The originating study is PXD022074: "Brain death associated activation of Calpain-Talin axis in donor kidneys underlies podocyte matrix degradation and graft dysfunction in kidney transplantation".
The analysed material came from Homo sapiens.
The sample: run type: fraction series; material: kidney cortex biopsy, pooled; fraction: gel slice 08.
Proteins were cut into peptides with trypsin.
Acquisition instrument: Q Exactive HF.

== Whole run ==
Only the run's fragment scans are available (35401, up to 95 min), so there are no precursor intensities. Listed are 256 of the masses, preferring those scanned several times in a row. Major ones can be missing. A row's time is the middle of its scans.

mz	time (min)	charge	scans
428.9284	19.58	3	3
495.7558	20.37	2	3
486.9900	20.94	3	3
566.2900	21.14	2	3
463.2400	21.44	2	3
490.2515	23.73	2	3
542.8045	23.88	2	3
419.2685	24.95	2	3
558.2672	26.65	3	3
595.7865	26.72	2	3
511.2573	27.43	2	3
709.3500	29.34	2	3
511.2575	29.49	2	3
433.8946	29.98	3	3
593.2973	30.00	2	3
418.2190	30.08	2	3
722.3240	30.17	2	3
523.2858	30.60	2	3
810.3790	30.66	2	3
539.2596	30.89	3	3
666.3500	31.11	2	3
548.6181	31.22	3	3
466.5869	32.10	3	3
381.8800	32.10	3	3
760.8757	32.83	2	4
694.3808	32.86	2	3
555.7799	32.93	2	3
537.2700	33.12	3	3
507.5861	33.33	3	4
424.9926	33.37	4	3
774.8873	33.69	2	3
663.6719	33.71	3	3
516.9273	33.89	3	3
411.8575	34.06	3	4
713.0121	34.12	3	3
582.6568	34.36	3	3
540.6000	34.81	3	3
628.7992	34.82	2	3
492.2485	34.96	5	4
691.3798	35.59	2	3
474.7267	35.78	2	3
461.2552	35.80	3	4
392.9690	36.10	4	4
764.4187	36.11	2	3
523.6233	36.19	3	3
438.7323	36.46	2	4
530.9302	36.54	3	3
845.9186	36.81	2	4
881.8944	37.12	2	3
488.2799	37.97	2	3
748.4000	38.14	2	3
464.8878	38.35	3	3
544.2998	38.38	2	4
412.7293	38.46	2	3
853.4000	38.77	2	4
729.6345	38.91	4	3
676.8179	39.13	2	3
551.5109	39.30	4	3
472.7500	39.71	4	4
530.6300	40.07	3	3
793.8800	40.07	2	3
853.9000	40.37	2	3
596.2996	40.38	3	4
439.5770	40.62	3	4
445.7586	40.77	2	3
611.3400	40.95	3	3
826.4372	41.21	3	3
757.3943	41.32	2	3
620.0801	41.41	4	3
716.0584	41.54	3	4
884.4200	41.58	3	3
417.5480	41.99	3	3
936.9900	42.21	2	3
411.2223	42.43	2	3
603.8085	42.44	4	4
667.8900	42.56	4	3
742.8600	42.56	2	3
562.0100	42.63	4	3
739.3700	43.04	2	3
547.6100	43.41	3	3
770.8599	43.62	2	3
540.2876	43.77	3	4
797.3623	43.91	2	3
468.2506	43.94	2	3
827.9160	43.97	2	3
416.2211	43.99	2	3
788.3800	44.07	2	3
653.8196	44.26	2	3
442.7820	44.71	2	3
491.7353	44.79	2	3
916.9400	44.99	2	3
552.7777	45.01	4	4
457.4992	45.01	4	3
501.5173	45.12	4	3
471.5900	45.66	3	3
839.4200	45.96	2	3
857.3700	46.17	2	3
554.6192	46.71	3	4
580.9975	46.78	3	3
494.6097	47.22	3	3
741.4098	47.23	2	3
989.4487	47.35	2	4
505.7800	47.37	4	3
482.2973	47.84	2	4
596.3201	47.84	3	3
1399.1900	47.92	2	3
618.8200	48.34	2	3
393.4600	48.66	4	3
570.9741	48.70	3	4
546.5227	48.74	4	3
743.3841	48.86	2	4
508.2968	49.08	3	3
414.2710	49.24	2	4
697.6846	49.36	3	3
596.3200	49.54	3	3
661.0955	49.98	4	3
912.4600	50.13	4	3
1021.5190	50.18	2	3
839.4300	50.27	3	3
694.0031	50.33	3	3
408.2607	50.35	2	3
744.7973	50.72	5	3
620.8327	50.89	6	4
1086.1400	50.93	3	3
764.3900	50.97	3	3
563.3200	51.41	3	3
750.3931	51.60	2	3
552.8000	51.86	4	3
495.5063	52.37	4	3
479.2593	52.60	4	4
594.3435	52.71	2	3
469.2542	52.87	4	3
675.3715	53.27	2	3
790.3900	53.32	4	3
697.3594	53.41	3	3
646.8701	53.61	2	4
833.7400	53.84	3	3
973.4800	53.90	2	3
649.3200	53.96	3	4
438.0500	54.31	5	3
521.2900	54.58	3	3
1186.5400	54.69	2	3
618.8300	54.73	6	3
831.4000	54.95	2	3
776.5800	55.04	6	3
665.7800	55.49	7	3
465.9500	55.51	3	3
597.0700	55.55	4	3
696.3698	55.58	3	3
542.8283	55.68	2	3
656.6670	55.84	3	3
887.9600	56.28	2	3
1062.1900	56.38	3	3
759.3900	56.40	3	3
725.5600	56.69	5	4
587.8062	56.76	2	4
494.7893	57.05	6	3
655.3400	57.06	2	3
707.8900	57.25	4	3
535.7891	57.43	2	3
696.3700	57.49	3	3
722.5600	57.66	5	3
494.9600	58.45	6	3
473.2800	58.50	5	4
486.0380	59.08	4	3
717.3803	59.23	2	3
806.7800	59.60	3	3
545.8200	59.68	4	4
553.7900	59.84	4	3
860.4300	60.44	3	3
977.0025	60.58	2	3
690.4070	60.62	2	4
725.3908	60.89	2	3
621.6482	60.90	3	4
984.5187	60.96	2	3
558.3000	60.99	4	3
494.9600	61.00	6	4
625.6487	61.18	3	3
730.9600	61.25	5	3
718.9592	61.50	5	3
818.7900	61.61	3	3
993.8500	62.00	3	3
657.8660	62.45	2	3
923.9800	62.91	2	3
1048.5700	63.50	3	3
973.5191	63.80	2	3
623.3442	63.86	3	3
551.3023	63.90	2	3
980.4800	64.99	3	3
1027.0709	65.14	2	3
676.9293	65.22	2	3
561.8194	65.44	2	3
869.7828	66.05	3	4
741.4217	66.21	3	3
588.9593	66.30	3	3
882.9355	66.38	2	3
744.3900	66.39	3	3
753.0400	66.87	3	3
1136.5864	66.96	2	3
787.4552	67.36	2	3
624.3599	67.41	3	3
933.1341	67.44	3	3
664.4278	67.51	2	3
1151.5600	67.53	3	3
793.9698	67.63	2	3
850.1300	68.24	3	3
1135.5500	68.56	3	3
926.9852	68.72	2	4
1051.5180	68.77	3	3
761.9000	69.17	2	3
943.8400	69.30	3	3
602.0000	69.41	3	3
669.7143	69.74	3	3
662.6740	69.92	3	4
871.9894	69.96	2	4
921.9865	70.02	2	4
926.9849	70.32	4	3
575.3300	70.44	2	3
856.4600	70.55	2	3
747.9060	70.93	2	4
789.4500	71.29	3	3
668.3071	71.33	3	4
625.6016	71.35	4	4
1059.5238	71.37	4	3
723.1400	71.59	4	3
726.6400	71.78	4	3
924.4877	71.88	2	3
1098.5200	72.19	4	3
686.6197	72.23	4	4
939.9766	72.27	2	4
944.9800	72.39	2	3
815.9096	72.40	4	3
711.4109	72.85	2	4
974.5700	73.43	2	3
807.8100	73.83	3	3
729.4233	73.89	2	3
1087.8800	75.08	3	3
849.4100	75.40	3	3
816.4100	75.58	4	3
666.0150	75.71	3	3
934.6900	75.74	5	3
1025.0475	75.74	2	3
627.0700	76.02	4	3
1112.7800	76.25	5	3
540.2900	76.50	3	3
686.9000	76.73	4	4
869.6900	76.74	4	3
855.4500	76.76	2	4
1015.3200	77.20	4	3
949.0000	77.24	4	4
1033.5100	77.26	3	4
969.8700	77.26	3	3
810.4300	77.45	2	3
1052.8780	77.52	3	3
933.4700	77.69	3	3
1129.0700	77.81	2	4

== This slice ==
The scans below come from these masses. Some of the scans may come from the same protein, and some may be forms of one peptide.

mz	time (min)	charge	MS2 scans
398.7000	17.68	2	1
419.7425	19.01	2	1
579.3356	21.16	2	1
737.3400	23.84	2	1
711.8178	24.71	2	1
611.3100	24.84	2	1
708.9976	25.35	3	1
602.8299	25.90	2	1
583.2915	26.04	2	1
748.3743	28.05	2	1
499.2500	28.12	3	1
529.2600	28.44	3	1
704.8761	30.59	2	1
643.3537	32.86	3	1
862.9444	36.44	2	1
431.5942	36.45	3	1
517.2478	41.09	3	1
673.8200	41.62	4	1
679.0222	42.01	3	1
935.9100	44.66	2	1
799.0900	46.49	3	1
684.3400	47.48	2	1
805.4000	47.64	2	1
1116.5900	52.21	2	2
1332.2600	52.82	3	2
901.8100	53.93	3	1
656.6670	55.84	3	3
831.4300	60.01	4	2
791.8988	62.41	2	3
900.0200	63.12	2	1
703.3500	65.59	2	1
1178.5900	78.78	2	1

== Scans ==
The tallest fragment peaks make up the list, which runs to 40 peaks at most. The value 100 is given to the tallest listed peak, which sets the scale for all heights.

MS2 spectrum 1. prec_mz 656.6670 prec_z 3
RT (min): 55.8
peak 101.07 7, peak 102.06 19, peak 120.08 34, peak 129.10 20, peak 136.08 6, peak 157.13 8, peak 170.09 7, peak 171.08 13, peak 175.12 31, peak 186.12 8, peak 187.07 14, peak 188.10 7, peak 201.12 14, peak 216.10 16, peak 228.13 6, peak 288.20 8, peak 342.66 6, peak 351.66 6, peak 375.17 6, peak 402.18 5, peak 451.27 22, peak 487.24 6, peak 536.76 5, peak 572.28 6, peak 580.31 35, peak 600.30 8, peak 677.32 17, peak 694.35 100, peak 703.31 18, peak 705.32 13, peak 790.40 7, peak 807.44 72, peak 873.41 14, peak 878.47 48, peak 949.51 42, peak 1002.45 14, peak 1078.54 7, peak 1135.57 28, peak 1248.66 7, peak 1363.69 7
Interpretation: QSGFGKDLGEAALNEYLR - firm
From: Cytosolic 10-formyltetrahydrofolate dehydrogenase (ALDH1L1, O75891)
Fragment assignments: {"a1": 101.07, "imm(E)": 102.06, "imm(F)": 120.08, "imm(Y)": 136.08, "y1": 175.12, "internal GK": 186.12, "internal GE": 187.07, "a2": 188.10, "b2": 216.10, "internal LN": 228.13, "y2": 288.20, "b7-H2O^2": 351.66, "b4-H2O": 402.18, "y3": 451.27, "b11-H2O^2": 536.76, "y4": 580.31, "y5-NH3": 677.32, "y5": 694.35, "b7-NH3": 703.31, "y6": 807.44, "b9-NH3": 873.41, "y7": 878.47, "y8": 949.51, "b10-NH3": 1002.45, "y9": 1078.54, "y10": 1135.57, "y11": 1248.66, "y12": 1363.69}

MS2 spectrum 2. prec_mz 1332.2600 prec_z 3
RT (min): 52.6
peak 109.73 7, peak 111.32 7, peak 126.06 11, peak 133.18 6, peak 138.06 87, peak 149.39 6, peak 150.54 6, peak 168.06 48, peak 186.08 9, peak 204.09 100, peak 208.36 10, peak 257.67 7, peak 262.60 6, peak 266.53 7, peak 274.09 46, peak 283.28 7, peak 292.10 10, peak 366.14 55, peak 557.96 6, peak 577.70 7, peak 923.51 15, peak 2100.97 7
Interpretation: no confident match

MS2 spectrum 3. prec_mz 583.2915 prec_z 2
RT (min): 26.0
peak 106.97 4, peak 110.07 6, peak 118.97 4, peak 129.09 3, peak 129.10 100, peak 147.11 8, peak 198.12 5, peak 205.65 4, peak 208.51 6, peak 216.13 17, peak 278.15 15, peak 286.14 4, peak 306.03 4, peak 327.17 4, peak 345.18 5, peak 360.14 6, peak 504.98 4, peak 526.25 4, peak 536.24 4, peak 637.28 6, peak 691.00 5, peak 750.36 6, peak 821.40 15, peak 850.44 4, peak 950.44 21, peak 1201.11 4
Interpretation: SKEALTEEMK - firm
From: Protein phosphatase 1 regulatory subunit 21 (PPP1R21, Q6ZMI0)
Fragment assignments: {"y1-H2O": 129.10, "y1": 147.11, "b2-H2O": 198.12, "b2": 216.13, "y2": 278.15, "b3-H2O": 327.17, "b3": 345.18, "internal TEE": 360.14, "y4": 536.24, "y5": 637.28, "y6": 750.36, "y7": 821.40, "y8": 950.44}

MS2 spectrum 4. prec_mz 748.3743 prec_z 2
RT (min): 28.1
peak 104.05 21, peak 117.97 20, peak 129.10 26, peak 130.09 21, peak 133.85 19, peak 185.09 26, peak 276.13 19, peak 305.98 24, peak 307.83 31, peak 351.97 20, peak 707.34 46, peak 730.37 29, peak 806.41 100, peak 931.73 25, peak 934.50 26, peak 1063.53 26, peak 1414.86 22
Interpretation: TTETEKVQEFQR - good
From: RalA-binding protein 1 (RALBP1, Q15311)
Fragment assignments: {"b2-H2O": 185.09, "y5": 707.34, "y6": 806.41, "y7": 934.50, "y8": 1063.53}

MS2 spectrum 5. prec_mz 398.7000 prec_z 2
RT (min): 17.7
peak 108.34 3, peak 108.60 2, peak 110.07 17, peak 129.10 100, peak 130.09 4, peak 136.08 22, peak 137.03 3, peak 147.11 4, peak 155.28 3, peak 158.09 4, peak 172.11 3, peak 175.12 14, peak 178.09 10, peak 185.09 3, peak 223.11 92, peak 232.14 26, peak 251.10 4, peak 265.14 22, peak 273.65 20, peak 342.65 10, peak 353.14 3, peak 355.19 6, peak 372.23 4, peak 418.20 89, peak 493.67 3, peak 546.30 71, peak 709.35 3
Interpretation: SYKGEGR - firm
From: Zinc finger CCCH-type antiviral protein 1 (ZC3HAV1, Q7Z2W4)
Fragment assignments: {"imm(Y)": 136.08, "y1-NH3": 158.09, "y1": 175.12, "a2": 223.11, "y2": 232.14, "b2": 251.10, "y5-NH3^2": 265.14, "y5^2": 273.65, "y6^2": 355.19, "y4": 418.20, "y5": 546.30}

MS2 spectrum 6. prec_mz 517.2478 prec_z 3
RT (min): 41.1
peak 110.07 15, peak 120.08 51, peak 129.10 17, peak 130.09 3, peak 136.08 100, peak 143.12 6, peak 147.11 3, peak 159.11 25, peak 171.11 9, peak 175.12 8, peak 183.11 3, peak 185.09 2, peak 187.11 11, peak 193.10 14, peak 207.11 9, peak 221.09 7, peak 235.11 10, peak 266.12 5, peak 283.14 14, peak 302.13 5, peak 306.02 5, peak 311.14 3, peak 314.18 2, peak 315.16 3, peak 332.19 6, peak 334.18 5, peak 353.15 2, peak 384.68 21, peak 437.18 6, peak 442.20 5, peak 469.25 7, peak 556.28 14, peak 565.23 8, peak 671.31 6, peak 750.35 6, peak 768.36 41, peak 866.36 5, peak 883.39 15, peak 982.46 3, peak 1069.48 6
Interpretation: LGYFSVDPDSHQGK - firm
From: Glutamine--tRNA ligase (QARS1, P47897)
Fragment assignments: {"imm(H)": 110.07, "imm(F)": 120.08, "y1-H2O": 129.10, "y1-NH3": 130.09, "imm(Y)": 136.08, "a2": 143.12, "y1": 147.11, "b2": 171.11, "y2-NH3": 187.11, "internal GY-CO": 193.10, "internal FS-CO": 207.11, "internal GY": 221.09, "internal FS": 235.11, "internal HQ": 266.12, "internal YF-CO": 283.14, "internal SVD": 302.13, "internal YF": 311.14, "y3-H2O": 314.18, "y3-NH3": 315.16, "y3": 332.19, "b3": 334.18, "internal SHQ": 353.15, "y7^2": 384.68, "internal PDSH": 437.18, "y8^2": 442.20, "y4": 469.25, "y5": 556.28, "internal PDSHQ": 565.23, "y6": 671.31, "y7-H2O": 750.35, "y7": 768.36, "y8-NH3": 866.36, "y8": 883.39, "y9": 982.46, "y10": 1069.48}

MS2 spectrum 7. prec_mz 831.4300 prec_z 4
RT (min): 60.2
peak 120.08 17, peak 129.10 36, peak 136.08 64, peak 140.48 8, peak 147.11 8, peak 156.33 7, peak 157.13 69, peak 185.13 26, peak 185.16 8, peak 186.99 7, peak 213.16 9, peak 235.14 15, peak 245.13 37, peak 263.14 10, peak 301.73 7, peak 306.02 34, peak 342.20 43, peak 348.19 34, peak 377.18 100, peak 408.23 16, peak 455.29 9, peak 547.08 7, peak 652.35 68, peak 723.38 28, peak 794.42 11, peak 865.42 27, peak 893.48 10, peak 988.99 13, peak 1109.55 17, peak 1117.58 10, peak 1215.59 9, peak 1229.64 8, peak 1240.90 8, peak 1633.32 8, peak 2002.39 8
Interpretation: ALYVSDKLQAGTVFVN[Deamidated]TYNKTDVAAPFGGFK - speculative; alternatively ALYVSDKLQAGTVFVNTYN[Deamidated]KTDVAAPFGGFK - speculative; alternatively ALYVSDKLQAGTVFVNTYNKTDVAAPFGGFK isolated at M+1 - speculative
From: Cytosolic 10-formyltetrahydrofolate dehydrogenase (ALDH1L1, O75891), if the peptide is right
Fragment assignments (top candidate): {"imm(F)": 120.08, "y1-H2O": 129.10, "imm(Y)": 136.08, "y1": 147.11, "a2": 157.13, "b2": 185.13, "internal YV-CO": 235.14, "internal PF": 245.13, "internal YV": 263.14, "b3": 348.19, "y4": 408.23, "y6": 652.35, "y7": 723.38, "y8": 794.42, "y9": 893.48, "y18^2": 988.99, "y11": 1109.55, "y21^2": 1117.58, "b22^2": 1215.59, "b12-H2O": 1229.64}

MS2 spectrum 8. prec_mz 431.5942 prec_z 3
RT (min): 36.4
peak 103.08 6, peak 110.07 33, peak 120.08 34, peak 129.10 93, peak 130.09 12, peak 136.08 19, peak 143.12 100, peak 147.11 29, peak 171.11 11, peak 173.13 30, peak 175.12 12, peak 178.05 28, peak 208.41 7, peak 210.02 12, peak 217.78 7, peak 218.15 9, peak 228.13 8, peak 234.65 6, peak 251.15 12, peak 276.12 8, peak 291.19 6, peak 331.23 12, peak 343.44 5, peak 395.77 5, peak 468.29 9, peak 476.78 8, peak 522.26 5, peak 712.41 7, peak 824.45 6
Interpretation: GLGIKQDIHLAK - firm
From: Protein sel-1 homolog 1 (SEL1L, Q9UBV2)
Fragment assignments: {"imm(H)": 110.07, "y1-H2O": 129.10, "y1-NH3": 130.09, "a2": 143.12, "y1": 147.11, "b2": 171.11, "y2": 218.15, "b3": 228.13, "y4^2": 234.65, "internal IH": 251.15, "y5^2": 291.19, "y3": 331.23, "y4": 468.29, "y8^2": 476.78, "b7": 712.41, "y7": 824.45}

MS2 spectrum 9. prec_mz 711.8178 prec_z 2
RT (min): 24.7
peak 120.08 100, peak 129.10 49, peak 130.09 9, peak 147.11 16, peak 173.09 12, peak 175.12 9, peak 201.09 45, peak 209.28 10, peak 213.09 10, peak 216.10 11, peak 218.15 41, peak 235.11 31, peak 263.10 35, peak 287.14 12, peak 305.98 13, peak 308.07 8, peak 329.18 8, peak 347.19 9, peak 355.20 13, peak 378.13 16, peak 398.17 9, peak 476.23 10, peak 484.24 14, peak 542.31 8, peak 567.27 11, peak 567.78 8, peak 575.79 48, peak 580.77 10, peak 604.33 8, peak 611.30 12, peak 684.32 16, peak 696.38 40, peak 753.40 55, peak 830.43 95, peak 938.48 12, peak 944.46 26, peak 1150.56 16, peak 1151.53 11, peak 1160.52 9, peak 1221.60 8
Interpretation: FDDTNPEKEEAK - good
From: Glutamine--tRNA ligase (QARS1, P47897)
Fragment assignments: {"imm(F)": 120.08, "y1-H2O": 129.10, "y1-NH3": 130.09, "y1": 147.11, "internal TN": 216.10, "y2": 218.15, "a2": 235.11, "b2": 263.10, "y3-H2O": 329.18, "y3": 347.19, "internal PEK": 355.20, "b3": 378.13, "y4": 476.23, "internal PEKE": 484.24, "y10^2": 580.77, "y5": 604.33, "internal PEKEEA": 684.32, "y7": 830.43, "y8": 944.46}
Likely interfering peptide: AEAPDGQGPGPQAAR (2+, m/z 711.34): y1 175.12, b2 201.09, y5 542.31, y7 696.38, y8 753.40, y10 938.48, y12 1150.56, y13 1221.60

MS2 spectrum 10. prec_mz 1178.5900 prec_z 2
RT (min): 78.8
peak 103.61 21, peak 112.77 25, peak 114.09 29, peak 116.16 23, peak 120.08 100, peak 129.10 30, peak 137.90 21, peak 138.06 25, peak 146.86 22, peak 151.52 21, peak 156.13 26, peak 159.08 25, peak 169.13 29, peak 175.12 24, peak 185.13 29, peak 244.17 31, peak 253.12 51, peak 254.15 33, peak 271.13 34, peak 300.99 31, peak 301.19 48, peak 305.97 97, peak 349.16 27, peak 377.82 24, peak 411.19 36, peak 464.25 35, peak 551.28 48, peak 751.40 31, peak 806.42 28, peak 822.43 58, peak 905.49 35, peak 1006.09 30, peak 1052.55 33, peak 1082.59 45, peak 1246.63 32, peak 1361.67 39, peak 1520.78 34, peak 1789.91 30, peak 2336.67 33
Interpretation: IASFFSNNLDYFIASLSYGPK isolated at M+2 - fair; alternatively IASFFSNN[Deamidated]LDYFIASLSYGPK isolated at M+1 - speculative; alternatively IASFFSN[Deamidated]NLDYFIASLSYGPK isolated at M+1 - speculative
From: Protein phosphatase 1 regulatory subunit 21 (PPP1R21, Q6ZMI0)
Fragment assignments (top candidate): {"imm(F)": 120.08, "y1-H2O": 129.10, "b2": 185.13, "y2": 244.17, "b3-H2O": 254.15, "y3": 301.19, "y4": 464.25, "y5": 551.28, "y7": 751.40, "y8": 822.43, "y10": 1082.59}

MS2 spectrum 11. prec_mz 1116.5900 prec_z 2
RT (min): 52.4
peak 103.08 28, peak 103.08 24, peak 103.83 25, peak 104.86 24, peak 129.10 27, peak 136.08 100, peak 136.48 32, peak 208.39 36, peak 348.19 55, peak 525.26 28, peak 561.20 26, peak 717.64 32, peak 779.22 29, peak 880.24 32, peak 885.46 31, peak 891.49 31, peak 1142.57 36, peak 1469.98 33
Interpretation: ALYVSDKLQAGTVFVNTYNK isolated at M+1 - tentative
From: Cytosolic 10-formyltetrahydrofolate dehydrogenase (ALDH1L1, O75891), if the peptide is right
Fragment assignments: {"y1-H2O": 129.10, "imm(Y)": 136.08, "b3": 348.19, "y4": 525.26, "y7": 885.46, "y10": 1142.57}

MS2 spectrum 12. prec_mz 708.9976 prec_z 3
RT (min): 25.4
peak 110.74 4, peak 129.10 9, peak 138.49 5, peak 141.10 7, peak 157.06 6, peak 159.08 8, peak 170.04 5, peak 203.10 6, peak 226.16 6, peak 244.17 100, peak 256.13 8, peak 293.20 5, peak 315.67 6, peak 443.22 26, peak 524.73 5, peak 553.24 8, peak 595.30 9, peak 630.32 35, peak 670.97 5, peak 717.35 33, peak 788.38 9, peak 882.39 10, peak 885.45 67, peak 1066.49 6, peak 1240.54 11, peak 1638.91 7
Interpretation: ASSSYRETPSSSPASPQETR - good
From: Sorbin and SH3 domain-containing protein 1 (SORBS1, Q9BX66)
Fragment assignments: {"b2": 159.08, "internal SPA": 256.13, "y5^2": 315.67, "y8^2": 443.22, "b10-H2O^2": 524.73, "y5": 630.32, "y6": 717.35, "y7": 788.38, "b8": 882.39, "y8": 885.45, "b10": 1066.49, "b12": 1240.54}

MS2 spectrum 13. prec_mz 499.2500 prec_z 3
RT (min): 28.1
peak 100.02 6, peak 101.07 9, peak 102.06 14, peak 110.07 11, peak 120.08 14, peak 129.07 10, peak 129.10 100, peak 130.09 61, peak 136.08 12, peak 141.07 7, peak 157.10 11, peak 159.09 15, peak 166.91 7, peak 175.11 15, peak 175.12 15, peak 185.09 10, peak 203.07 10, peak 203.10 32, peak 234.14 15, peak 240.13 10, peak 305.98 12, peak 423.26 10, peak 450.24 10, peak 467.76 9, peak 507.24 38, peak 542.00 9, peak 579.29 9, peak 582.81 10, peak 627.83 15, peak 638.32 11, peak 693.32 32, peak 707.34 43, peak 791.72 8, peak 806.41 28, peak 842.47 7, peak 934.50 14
The same neutral mass as scan 4, at another charge and at about the same time. Recurring here: that scan's y5, y6 and y7.
Interpretation: TTETEKVQEFQR - firm
From: RalA-binding protein 1 (RALBP1, Q15311)
Fragment assignments: {"imm(Q)": 101.07, "imm(E)": 102.06, "imm(F)": 120.08, "a2": 175.11, "y1": 175.12, "b2-H2O": 185.09, "b2": 203.10, "y3": 450.24, "y7^2": 467.76, "y4": 579.29, "y9^2": 582.81, "y10-H2O^2": 638.32, "y5": 707.34, "y6": 806.41, "y7": 934.50}

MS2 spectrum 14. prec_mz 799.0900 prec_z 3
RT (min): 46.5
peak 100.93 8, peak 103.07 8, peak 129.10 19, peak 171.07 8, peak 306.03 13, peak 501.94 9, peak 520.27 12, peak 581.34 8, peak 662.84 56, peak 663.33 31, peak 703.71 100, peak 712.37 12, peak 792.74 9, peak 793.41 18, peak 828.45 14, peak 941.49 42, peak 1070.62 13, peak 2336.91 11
Interpretation: GLDARPEVTRNDVAPTLMSVPR isolated at M+1 - tentative
From: Cadherin-1 (CDH1, P12830), if the peptide is right
Fragment assignments: {"b12^2": 662.84, "y19^3": 703.71, "b13^2": 712.37, "precursor-H2O^3": 792.74, "y15^2": 828.45, "y17^2": 941.49, "y10": 1070.62}

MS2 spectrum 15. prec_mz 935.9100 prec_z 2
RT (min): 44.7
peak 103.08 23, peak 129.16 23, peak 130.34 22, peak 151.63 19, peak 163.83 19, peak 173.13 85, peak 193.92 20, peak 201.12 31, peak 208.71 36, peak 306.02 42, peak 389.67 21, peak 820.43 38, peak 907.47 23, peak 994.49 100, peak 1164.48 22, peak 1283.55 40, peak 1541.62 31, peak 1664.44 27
Interpretation: SLEEEC[Carbamidomethyl]ESSLC[Carbamidomethyl]TSALR - good
From: Protein phosphatase 1 regulatory subunit 21 (PPP1R21, Q6ZMI0)
Fragment assignments: {"a2": 173.13, "b2": 201.12, "y7": 820.43, "y8": 907.47, "y9": 994.49, "b10": 1164.48, "y11": 1283.55}

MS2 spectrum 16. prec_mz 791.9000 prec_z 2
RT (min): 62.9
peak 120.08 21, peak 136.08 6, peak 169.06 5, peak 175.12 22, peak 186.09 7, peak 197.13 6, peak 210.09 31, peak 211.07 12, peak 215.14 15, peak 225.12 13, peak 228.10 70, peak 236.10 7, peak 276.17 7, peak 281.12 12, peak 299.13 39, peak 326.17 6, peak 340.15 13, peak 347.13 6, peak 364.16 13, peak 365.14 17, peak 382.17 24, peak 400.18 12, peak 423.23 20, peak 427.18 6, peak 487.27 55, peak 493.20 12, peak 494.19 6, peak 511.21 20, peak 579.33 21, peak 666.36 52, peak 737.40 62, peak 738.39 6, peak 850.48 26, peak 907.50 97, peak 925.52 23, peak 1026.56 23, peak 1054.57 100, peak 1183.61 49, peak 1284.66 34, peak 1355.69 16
Interpretation: [Acetyl]-ANATEFGLASGVFTR - fair
From: Cytosolic 10-formyltetrahydrofolate dehydrogenase (ALDH1L1, O75891), if the peptide is right
Fragment assignments: {"imm(F)": 120.08, "y1": 175.12, "internal NA": 186.09, "b2-H2O": 210.09, "b2-NH3": 211.07, "b2": 228.10, "y2": 276.17, "b3-H2O": 281.12, "b3": 299.13, "b4-H2O": 382.17, "b4": 400.18, "y3": 423.23, "b5-H2O": 511.21, "y5": 579.33, "y6": 666.36, "y7": 737.40, "y8": 850.48, "y9": 907.50, "y10": 1054.57, "y11": 1183.61, "y12": 1284.66, "y13": 1355.69}

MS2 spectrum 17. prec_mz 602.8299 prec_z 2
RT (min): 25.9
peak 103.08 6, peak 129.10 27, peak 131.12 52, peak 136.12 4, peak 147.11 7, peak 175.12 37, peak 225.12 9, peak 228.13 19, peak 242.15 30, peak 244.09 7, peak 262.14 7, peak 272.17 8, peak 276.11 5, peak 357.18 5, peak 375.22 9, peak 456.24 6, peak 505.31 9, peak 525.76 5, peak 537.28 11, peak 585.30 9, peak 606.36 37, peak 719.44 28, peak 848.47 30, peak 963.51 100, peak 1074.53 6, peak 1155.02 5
Interpretation: LQDELTTTKR - firm
From: Protein phosphatase 1 regulatory subunit 21 (PPP1R21, Q6ZMI0)
Fragment assignments: {"y1": 175.12, "b2-NH3": 225.12, "b2": 242.15, "b3": 357.18, "y4": 505.31, "y9-H2O^2": 537.28, "y5": 606.36, "y6": 719.44, "y8": 963.51, "y9-NH3": 1074.53}

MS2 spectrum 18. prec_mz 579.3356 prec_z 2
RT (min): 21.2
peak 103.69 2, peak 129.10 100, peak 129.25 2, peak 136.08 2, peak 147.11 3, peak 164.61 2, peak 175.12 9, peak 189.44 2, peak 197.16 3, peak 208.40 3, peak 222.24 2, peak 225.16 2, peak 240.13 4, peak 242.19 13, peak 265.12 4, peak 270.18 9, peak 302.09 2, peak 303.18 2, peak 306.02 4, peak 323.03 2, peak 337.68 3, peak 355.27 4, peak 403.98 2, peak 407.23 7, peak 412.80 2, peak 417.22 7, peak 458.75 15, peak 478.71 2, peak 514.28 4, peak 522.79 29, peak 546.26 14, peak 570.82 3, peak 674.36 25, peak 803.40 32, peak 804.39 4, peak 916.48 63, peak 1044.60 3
Interpretation: IKLEKENQR - firm
From: Protein phosphatase 1 regulatory subunit 21 (PPP1R21, Q6ZMI0)
Fragment assignments: {"y1": 175.12, "b2-NH3": 225.16, "b2": 242.19, "y4-NH3^2": 265.12, "y2": 303.18, "y5^2": 337.68, "b3": 355.27, "y3": 417.22, "y7^2": 458.75, "y8-NH3^2": 514.28, "y8^2": 522.79, "y4": 546.26, "precursor-NH3^2": 570.82, "y5": 674.36, "y6": 803.40, "y7": 916.48}

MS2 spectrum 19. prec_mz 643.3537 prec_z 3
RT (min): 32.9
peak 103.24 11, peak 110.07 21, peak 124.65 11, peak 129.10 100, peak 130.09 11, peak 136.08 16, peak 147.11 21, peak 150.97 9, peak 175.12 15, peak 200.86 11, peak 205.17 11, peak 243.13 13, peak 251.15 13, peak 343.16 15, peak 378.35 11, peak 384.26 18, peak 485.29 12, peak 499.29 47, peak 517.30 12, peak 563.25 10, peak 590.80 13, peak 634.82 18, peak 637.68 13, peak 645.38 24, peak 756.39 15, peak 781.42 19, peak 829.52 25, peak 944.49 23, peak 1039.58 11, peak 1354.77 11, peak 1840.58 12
Interpretation: KGVVDEQANSAALKEQLK - good
From: Protein phosphatase 1 regulatory subunit 21 (PPP1R21, Q6ZMI0)
Fragment assignments: {"y1-H2O": 129.10, "y1-NH3": 130.09, "y1": 147.11, "b4": 384.26, "y9-H2O^2": 485.29, "b5": 499.29, "y4": 517.30, "precursor-NH3^3": 637.68, "y5": 645.38, "b7": 756.39, "y7": 829.52}

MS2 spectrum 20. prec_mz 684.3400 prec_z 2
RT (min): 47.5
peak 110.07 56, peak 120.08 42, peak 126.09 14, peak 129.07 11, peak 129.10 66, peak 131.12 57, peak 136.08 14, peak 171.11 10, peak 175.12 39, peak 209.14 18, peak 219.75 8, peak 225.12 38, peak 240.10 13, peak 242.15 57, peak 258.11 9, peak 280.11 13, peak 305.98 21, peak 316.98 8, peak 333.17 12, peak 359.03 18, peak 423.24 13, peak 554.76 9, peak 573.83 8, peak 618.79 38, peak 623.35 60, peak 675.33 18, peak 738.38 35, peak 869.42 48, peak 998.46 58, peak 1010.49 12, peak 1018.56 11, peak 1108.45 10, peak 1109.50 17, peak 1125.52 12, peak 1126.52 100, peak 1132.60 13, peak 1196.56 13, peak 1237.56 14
Interpretation: LQQEMDSLTFR - good
From: Protein phosphatase 1 regulatory subunit 21 (PPP1R21, Q6ZMI0)
Fragment assignments: {"imm(F)": 120.08, "y1": 175.12, "b2-NH3": 225.12, "internal QE-H2O": 240.10, "b2": 242.15, "internal QE": 258.11, "y3": 423.24, "y9-H2O^2": 554.76, "y10-H2O^2": 618.79, "y5": 623.35, "precursor-H2O^2": 675.33, "y6": 738.38, "y7": 869.42, "y8": 998.46, "y9-NH3": 1109.50, "y9": 1126.52, "y10-NH3": 1237.56}

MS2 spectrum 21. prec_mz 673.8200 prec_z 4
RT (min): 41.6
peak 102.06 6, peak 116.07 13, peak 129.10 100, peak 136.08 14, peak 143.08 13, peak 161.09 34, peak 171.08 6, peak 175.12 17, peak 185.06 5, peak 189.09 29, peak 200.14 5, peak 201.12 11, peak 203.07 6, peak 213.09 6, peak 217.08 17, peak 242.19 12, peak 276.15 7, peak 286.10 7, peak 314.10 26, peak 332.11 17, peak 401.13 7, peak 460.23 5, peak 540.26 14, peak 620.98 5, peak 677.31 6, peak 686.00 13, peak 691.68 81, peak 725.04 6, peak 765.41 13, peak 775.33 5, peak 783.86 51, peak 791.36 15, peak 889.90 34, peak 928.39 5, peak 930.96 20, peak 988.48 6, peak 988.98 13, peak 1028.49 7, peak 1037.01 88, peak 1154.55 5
Interpretation: TSDSEVPDVESREDLIKNHYMAR isolated at M+1 - good
From: Protein phosphatase 1 regulatory subunit 21 (PPP1R21, Q6ZMI0)
Fragment assignments: {"imm(E)": 102.06, "imm(Y)": 136.08, "a2": 161.09, "b2-H2O": 171.08, "y1": 175.12, "internal SD-H2O": 185.06, "b2": 189.09, "internal SD": 203.07, "internal PD": 213.09, "internal SE": 217.08, "internal IK": 242.19, "b3-H2O": 286.10, "internal DSE-H2O": 314.10, "internal DSE": 332.11, "y7^2": 460.23, "y4": 540.26, "y15^3": 620.98, "y5": 677.31, "y17^3": 691.68, "y6": 791.36, "y15^2": 930.96, "y16^2": 988.48, "y16^2 13C": 988.98, "y17-NH3^2": 1028.49, "y17^2": 1037.01}

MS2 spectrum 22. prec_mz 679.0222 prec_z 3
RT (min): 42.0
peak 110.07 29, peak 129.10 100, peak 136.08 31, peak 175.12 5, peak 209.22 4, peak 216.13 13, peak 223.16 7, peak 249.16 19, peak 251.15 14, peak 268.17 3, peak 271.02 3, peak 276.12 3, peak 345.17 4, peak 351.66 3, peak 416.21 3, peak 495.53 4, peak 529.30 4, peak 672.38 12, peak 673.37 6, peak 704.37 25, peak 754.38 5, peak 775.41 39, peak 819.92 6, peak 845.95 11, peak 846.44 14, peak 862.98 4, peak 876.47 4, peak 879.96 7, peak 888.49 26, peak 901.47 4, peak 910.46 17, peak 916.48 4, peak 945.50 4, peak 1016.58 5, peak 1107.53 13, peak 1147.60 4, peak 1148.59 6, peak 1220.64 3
Relative to scan 3, this peptide measures about 869.48 Da heavier. Recurring here: that scan's b2 and b3. Moved by the same mass: scan 3's y1 to 1016.58 (y9 here).
Interpretation: SKEALTEEMKLASQNISR - firm
From: Protein phosphatase 1 regulatory subunit 21 (PPP1R21, Q6ZMI0)
Fragment assignments: {"y1": 175.12, "b2": 216.13, "b3": 345.17, "b4": 416.21, "b5": 529.30, "y6": 704.37, "y7": 775.41, "y15^2": 845.95, "y8": 888.49, "y16-H2O^2": 901.47, "y16^2": 910.46, "y9": 1016.58}

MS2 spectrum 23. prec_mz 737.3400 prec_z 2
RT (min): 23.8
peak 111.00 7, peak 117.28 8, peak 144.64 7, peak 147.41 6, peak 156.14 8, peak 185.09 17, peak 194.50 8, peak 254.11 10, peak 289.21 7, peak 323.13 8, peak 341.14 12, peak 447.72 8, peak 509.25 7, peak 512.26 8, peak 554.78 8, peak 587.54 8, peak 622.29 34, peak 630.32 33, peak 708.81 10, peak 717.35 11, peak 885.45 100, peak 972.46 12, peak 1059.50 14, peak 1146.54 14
Relative to scan 12, this peptide measures about 651.31 Da lighter. The peaks in common include that scan's y5, y6 and y8.
Interpretation: ETPSSSPASPQETR - good
From: Sorbin and SH3 domain-containing protein 1 (SORBS1, Q9BX66)
Fragment assignments: {"internal PS": 185.09, "y12^2": 622.29, "y5": 630.32, "y6": 717.35, "y8": 885.45, "y9": 972.46, "y10": 1059.50, "y11": 1146.54}

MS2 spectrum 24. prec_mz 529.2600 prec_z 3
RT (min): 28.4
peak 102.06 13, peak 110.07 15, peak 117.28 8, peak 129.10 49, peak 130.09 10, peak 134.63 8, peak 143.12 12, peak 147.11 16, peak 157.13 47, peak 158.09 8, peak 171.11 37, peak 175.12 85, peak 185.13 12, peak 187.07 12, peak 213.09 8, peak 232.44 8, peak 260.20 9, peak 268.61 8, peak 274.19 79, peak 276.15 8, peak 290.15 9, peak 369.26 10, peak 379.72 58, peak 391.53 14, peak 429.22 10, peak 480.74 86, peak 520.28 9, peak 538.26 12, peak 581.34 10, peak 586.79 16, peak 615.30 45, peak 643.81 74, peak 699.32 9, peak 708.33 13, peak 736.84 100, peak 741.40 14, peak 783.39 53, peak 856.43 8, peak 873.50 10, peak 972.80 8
Interpretation: LGEGGPDSDQAIRDR - good
From: Protein FAM234A (FAM234A, Q9H0X4)
Fragment assignments: {"imm(E)": 102.06, "a2": 143.12, "internal AI-CO": 157.13, "y1-NH3": 158.09, "b2": 171.11, "y1": 175.12, "internal AI": 185.13, "internal GE": 187.07, "internal PD": 213.09, "y2": 290.15, "y6^2": 379.72, "y3-NH3": 429.22, "y8^2": 480.74, "y9^2": 538.26, "y10^2": 586.79, "y11^2": 615.30, "y12^2": 643.81, "y13-H2O^2": 699.32, "y13^2": 708.33, "y14^2": 736.84, "y6-NH3": 741.40, "y7-NH3": 856.43}

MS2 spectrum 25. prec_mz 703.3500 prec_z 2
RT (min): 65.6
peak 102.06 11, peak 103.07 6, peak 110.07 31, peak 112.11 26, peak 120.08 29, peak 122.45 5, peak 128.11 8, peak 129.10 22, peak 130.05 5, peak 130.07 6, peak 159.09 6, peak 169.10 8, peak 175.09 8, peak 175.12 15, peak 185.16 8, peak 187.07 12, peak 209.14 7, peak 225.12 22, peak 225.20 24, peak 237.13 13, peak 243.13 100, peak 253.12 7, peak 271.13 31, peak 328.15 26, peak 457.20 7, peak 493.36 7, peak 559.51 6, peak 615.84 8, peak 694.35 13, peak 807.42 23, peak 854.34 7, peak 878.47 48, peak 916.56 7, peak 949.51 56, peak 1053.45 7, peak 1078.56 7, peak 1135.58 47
Compared with scan 1, the neutral mass is about 562.29 Da lighter. The peaks in common include that scan's y1, y5, y6, y7, y8, y9 and y10.
Interpretation: [Acetyl]-DLGEAALNEYLR - fair
From: Cytosolic 10-formyltetrahydrofolate dehydrogenase (ALDH1L1, O75891), if the peptide is right
Fragment assignments: {"imm(E)": 102.06, "a1": 130.05, "y1": 175.12, "internal GE": 187.07, "a2": 243.13, "b2-H2O": 253.12, "b2": 271.13, "b3": 328.15, "b4": 457.20, "y5": 694.35, "y6": 807.42, "y7": 878.47, "y8": 949.51, "y9": 1078.56, "y10": 1135.58}

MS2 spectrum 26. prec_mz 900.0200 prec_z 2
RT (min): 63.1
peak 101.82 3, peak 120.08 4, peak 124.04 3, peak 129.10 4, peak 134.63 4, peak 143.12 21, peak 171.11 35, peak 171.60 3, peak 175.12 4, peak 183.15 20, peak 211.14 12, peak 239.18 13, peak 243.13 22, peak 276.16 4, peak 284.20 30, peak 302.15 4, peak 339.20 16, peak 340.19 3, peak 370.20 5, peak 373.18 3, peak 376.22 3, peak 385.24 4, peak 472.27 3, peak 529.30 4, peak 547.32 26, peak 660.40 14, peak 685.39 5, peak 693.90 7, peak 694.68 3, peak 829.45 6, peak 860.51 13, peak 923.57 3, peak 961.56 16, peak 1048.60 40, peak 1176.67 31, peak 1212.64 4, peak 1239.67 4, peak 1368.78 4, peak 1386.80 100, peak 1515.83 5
Interpretation: AVLEPIQSTSLIGTLTR - firm
From: Protein phosphatase 1 regulatory subunit 21 (PPP1R21, Q6ZMI0)
Fragment assignments: {"a2": 143.12, "b2": 171.11, "y1": 175.12, "internal PI-CO": 183.15, "internal PI": 211.14, "internal LE": 243.13, "y2": 276.16, "b3": 284.20, "internal PIQ": 339.20, "internal LEP": 340.19, "internal LIGT": 385.24, "y5": 547.32, "y6": 660.40, "y13-NH3^2": 685.39, "y13^2": 693.90, "y8": 860.51, "y9": 961.56, "y10": 1048.60, "y11": 1176.67, "y13-H2O": 1368.78, "y13": 1386.80, "y14": 1515.83}

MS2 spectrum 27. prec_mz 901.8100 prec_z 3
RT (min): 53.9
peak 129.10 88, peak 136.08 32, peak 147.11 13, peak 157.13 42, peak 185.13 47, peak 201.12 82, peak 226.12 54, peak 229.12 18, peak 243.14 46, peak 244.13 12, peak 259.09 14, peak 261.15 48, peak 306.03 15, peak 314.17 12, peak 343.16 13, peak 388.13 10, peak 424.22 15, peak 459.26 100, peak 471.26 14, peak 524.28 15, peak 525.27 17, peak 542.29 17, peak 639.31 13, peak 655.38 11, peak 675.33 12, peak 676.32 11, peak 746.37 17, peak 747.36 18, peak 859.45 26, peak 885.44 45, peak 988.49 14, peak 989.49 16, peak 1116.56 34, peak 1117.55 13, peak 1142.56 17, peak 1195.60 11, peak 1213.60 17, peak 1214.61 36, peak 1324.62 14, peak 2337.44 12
Interpretation: DINKALYVSDKLQAGTVFVNTYNK isolated at M+2 - good; alternatively DINKALYVSDKLQ[Deamidated]AGTVFVNTYNK isolated at M+1 - speculative
From: Cytosolic 10-formyltetrahydrofolate dehydrogenase (ALDH1L1, O75891)
Fragment assignments (top candidate): {"y1-H2O": 129.10, "imm(Y)": 136.08, "y1": 147.11, "internal AL-CO": 157.13, "internal AL": 185.13, "a2": 201.12, "b2": 229.12, "y2-H2O": 243.14, "y2-NH3": 244.13, "y2": 261.15, "b3": 343.16, "y3": 424.22, "b8^2": 459.26, "b4": 471.26, "b5-H2O": 524.28, "y4": 525.27, "b5": 542.29, "y5": 639.31, "b6": 655.38, "b16^2": 859.45, "y7": 885.44, "y11-H2O": 1195.60}

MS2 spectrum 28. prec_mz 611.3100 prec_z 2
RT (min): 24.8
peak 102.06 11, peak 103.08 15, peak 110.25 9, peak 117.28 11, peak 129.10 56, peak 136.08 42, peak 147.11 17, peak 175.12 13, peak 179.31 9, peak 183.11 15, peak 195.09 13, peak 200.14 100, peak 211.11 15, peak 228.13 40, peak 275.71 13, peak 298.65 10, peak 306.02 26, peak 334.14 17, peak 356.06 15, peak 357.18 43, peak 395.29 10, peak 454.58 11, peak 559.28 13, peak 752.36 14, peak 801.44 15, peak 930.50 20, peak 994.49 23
Interpretation: NLELSQDM[Oxidation]KK - good
From: Protein phosphatase 1 regulatory subunit 21 (PPP1R21, Q6ZMI0)
Fragment assignments: {"imm(E)": 102.06, "y1-H2O": 129.10, "y1": 147.11, "a2": 200.14, "b2-NH3": 211.11, "b2": 228.13, "b3": 357.18, "y6": 752.36, "y7-CH4SO": 801.44, "y8": 994.49}

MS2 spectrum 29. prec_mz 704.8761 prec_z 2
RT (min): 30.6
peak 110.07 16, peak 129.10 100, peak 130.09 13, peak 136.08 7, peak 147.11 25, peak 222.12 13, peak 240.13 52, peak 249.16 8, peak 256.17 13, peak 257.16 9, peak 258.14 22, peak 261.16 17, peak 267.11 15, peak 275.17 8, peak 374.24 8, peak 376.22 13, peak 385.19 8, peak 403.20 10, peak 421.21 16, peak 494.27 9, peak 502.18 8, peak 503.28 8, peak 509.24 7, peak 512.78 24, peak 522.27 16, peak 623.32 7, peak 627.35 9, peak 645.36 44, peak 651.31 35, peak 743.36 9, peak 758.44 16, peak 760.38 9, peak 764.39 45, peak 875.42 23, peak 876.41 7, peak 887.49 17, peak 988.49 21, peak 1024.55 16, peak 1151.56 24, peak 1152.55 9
Interpretation: AAIEHELPTATQK - firm
From: Protein phosphatase 1 regulatory subunit 21 (PPP1R21, Q6ZMI0)
Fragment assignments: {"imm(H)": 110.07, "y1-H2O": 129.10, "y1-NH3": 130.09, "y1": 147.11, "b3": 256.17, "y2-H2O": 257.16, "y2-NH3": 258.14, "internal EH": 267.11, "y2": 275.17, "y3": 376.22, "a5": 494.27, "internal IEHE": 509.24, "y9^2": 512.78, "b5": 522.27, "b12-NH3^2": 623.32, "y6-H2O": 627.35, "y6": 645.36, "b6": 651.31, "y7": 758.44, "b7": 764.39, "y8": 887.49, "y9": 1024.55}

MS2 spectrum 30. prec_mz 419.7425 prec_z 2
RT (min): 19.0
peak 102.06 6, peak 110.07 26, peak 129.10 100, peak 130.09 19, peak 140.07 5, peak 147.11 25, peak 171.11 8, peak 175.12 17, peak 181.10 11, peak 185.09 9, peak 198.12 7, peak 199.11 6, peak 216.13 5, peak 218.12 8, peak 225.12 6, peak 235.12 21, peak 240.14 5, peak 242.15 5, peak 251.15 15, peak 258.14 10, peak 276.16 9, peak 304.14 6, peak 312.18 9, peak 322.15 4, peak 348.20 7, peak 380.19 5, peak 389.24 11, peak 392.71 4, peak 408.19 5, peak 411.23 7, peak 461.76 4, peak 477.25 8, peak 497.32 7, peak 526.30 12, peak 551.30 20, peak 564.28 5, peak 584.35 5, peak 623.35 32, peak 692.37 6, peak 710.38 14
Interpretation: KSPHLEK - firm
From: RNA cytosine C(5)-methyltransferase NSUN2 (NSUN2, Q08J23)
Fragment assignments: {"imm(E)": 102.06, "imm(H)": 110.07, "y1-H2O": 129.10, "y1-NH3": 130.09, "y1": 147.11, "internal SP": 185.09, "b2-H2O": 198.12, "b2-NH3": 199.11, "b2": 216.13, "internal PH": 235.12, "internal HL": 251.15, "y2-H2O": 258.14, "y2": 276.16, "internal SPH-H2O": 304.14, "y5^2": 312.18, "internal SPH": 322.15, "internal PHL": 348.20, "internal HLE": 380.19, "y3": 389.24, "precursor-NH3^2": 411.23, "y4": 526.30, "y5": 623.35, "b6": 692.37, "y6": 710.38}

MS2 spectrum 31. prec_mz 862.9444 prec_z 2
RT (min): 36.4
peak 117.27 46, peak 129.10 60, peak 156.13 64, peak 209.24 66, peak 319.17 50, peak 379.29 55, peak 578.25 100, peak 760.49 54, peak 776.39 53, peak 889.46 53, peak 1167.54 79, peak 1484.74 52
Interpretation: LTGGTKDYIVVGSDSGR - good
From: Splicing factor 3B subunit 3 (SF3B3, Q15393)
Fragment assignments: {"y3": 319.17, "y6": 578.25, "y8": 776.39, "y9": 889.46, "y11": 1167.54}

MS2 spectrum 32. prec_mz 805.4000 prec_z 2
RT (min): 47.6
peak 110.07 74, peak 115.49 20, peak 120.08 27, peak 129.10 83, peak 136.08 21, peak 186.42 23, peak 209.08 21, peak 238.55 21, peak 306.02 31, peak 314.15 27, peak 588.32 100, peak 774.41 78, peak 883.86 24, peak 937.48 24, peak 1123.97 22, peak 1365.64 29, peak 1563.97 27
Interpretation: MLSLNNYSVPQSTR - tentative
From: Protein mono-ADP-ribosyltransferase PARP9 (PARP9, Q8IXQ6), if the peptide is right
Fragment assignments: {"imm(Y)": 136.08, "b3-H2O": 314.15, "y5": 588.32, "y7": 774.41, "y8": 937.48}

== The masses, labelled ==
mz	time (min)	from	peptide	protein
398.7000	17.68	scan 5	SYKGEGR	ZC3HAV1
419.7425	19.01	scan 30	KSPHLEK	NSUN2
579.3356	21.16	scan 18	IKLEKENQR	PPP1R21
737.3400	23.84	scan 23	ETPSSSPASPQETR	SORBS1
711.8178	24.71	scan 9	FDDTNPEKEEAK	QARS1
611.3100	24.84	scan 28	NLELSQDM[Oxidation]KK	PPP1R21
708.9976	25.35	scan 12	ASSSYRETPSSSPASPQETR	SORBS1
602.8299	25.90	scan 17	LQDELTTTKR	PPP1R21
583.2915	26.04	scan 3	SKEALTEEMK	PPP1R21
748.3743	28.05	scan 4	TTETEKVQEFQR	RALBP1
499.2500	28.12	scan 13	TTETEKVQEFQR	RALBP1
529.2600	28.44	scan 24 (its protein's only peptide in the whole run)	LGEGGPDSDQAIRDR	FAM234A (rests on one peptide)
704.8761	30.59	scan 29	AAIEHELPTATQK	PPP1R21
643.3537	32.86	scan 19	KGVVDEQANSAALKEQLK	PPP1R21
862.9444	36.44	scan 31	LTGGTKDYIVVGSDSGR	SF3B3
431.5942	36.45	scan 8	GLGIKQDIHLAK	SEL1L
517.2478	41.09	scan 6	LGYFSVDPDSHQGK	QARS1
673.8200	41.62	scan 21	TSDSEVPDVESREDLIKNHYMAR isolated at M+1	PPP1R21
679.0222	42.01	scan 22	SKEALTEEMKLASQNISR	PPP1R21
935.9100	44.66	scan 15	SLEEEC[Carbamidomethyl]ESSLC[Carbamidomethyl]TSALR	PPP1R21
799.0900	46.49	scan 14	GLDARPEVTRNDVAPTLMSVPR isolated at M+1 (uncertain)	CDH1, if the peptide is right
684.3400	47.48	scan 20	LQQEMDSLTFR	PPP1R21
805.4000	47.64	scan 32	MLSLNNYSVPQSTR (uncertain)	PARP9, if the peptide is right
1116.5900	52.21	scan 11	ALYVSDKLQAGTVFVNTYNK isolated at M+1 (uncertain)	ALDH1L1, if the peptide is right
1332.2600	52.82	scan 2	unlabelled	-
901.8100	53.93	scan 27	DINKALYVSDKLQAGTVFVNTYNK isolated at M+2	ALDH1L1
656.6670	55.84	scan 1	QSGFGKDLGEAALNEYLR	ALDH1L1
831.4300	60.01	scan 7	ALYVSDKLQAGTVFVN[Deamidated]TYNKTDVAAPFGGFK (only a guess)	ALDH1L1, if the peptide is right
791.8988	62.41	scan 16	[Acetyl]-ANATEFGLASGVFTR (uncertain)	ALDH1L1, if the peptide is right
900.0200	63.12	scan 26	AVLEPIQSTSLIGTLTR	PPP1R21
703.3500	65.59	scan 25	[Acetyl]-DLGEAALNEYLR (uncertain)	ALDH1L1, if the peptide is right
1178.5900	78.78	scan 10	IASFFSNNLDYFIASLSYGPK isolated at M+2 (uncertain)	PPP1R21

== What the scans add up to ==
- Scans 1 and 27: 2 peptides of Cytosolic 10-formyltetrahydrofolate dehydrogenase (ALDH1L1, O75891). These scans cover residues 842-865 and 877-894 of its 902 residues. Scans 7, 11, 16 and 25 may belong here too.
- Scans 3, 10, 15, 17, 18, 19, 20, 21, 22, 26, 28 and 29: 12 peptides of Protein phosphatase 1 regulatory subunit 21 (PPP1R21, Q6ZMI0). These scans cover residues 29-46, 55-65, 363-378, 381-390, 449-461, 483-503, 591-599, 635-674 and 709-736 of its 780 residues.
- Scans 6 and 9: 2 peptides of Glutamine--tRNA ligase (QARS1, P47897). These scans cover residues 302-313 and 746-759 of its 775 residues.
- Scans 12 and 23: 2 peptides of Sorbin and SH3 domain-containing protein 1 (SORBS1, Q9BX66). These scans cover residues 75-94 of its 1292 residues.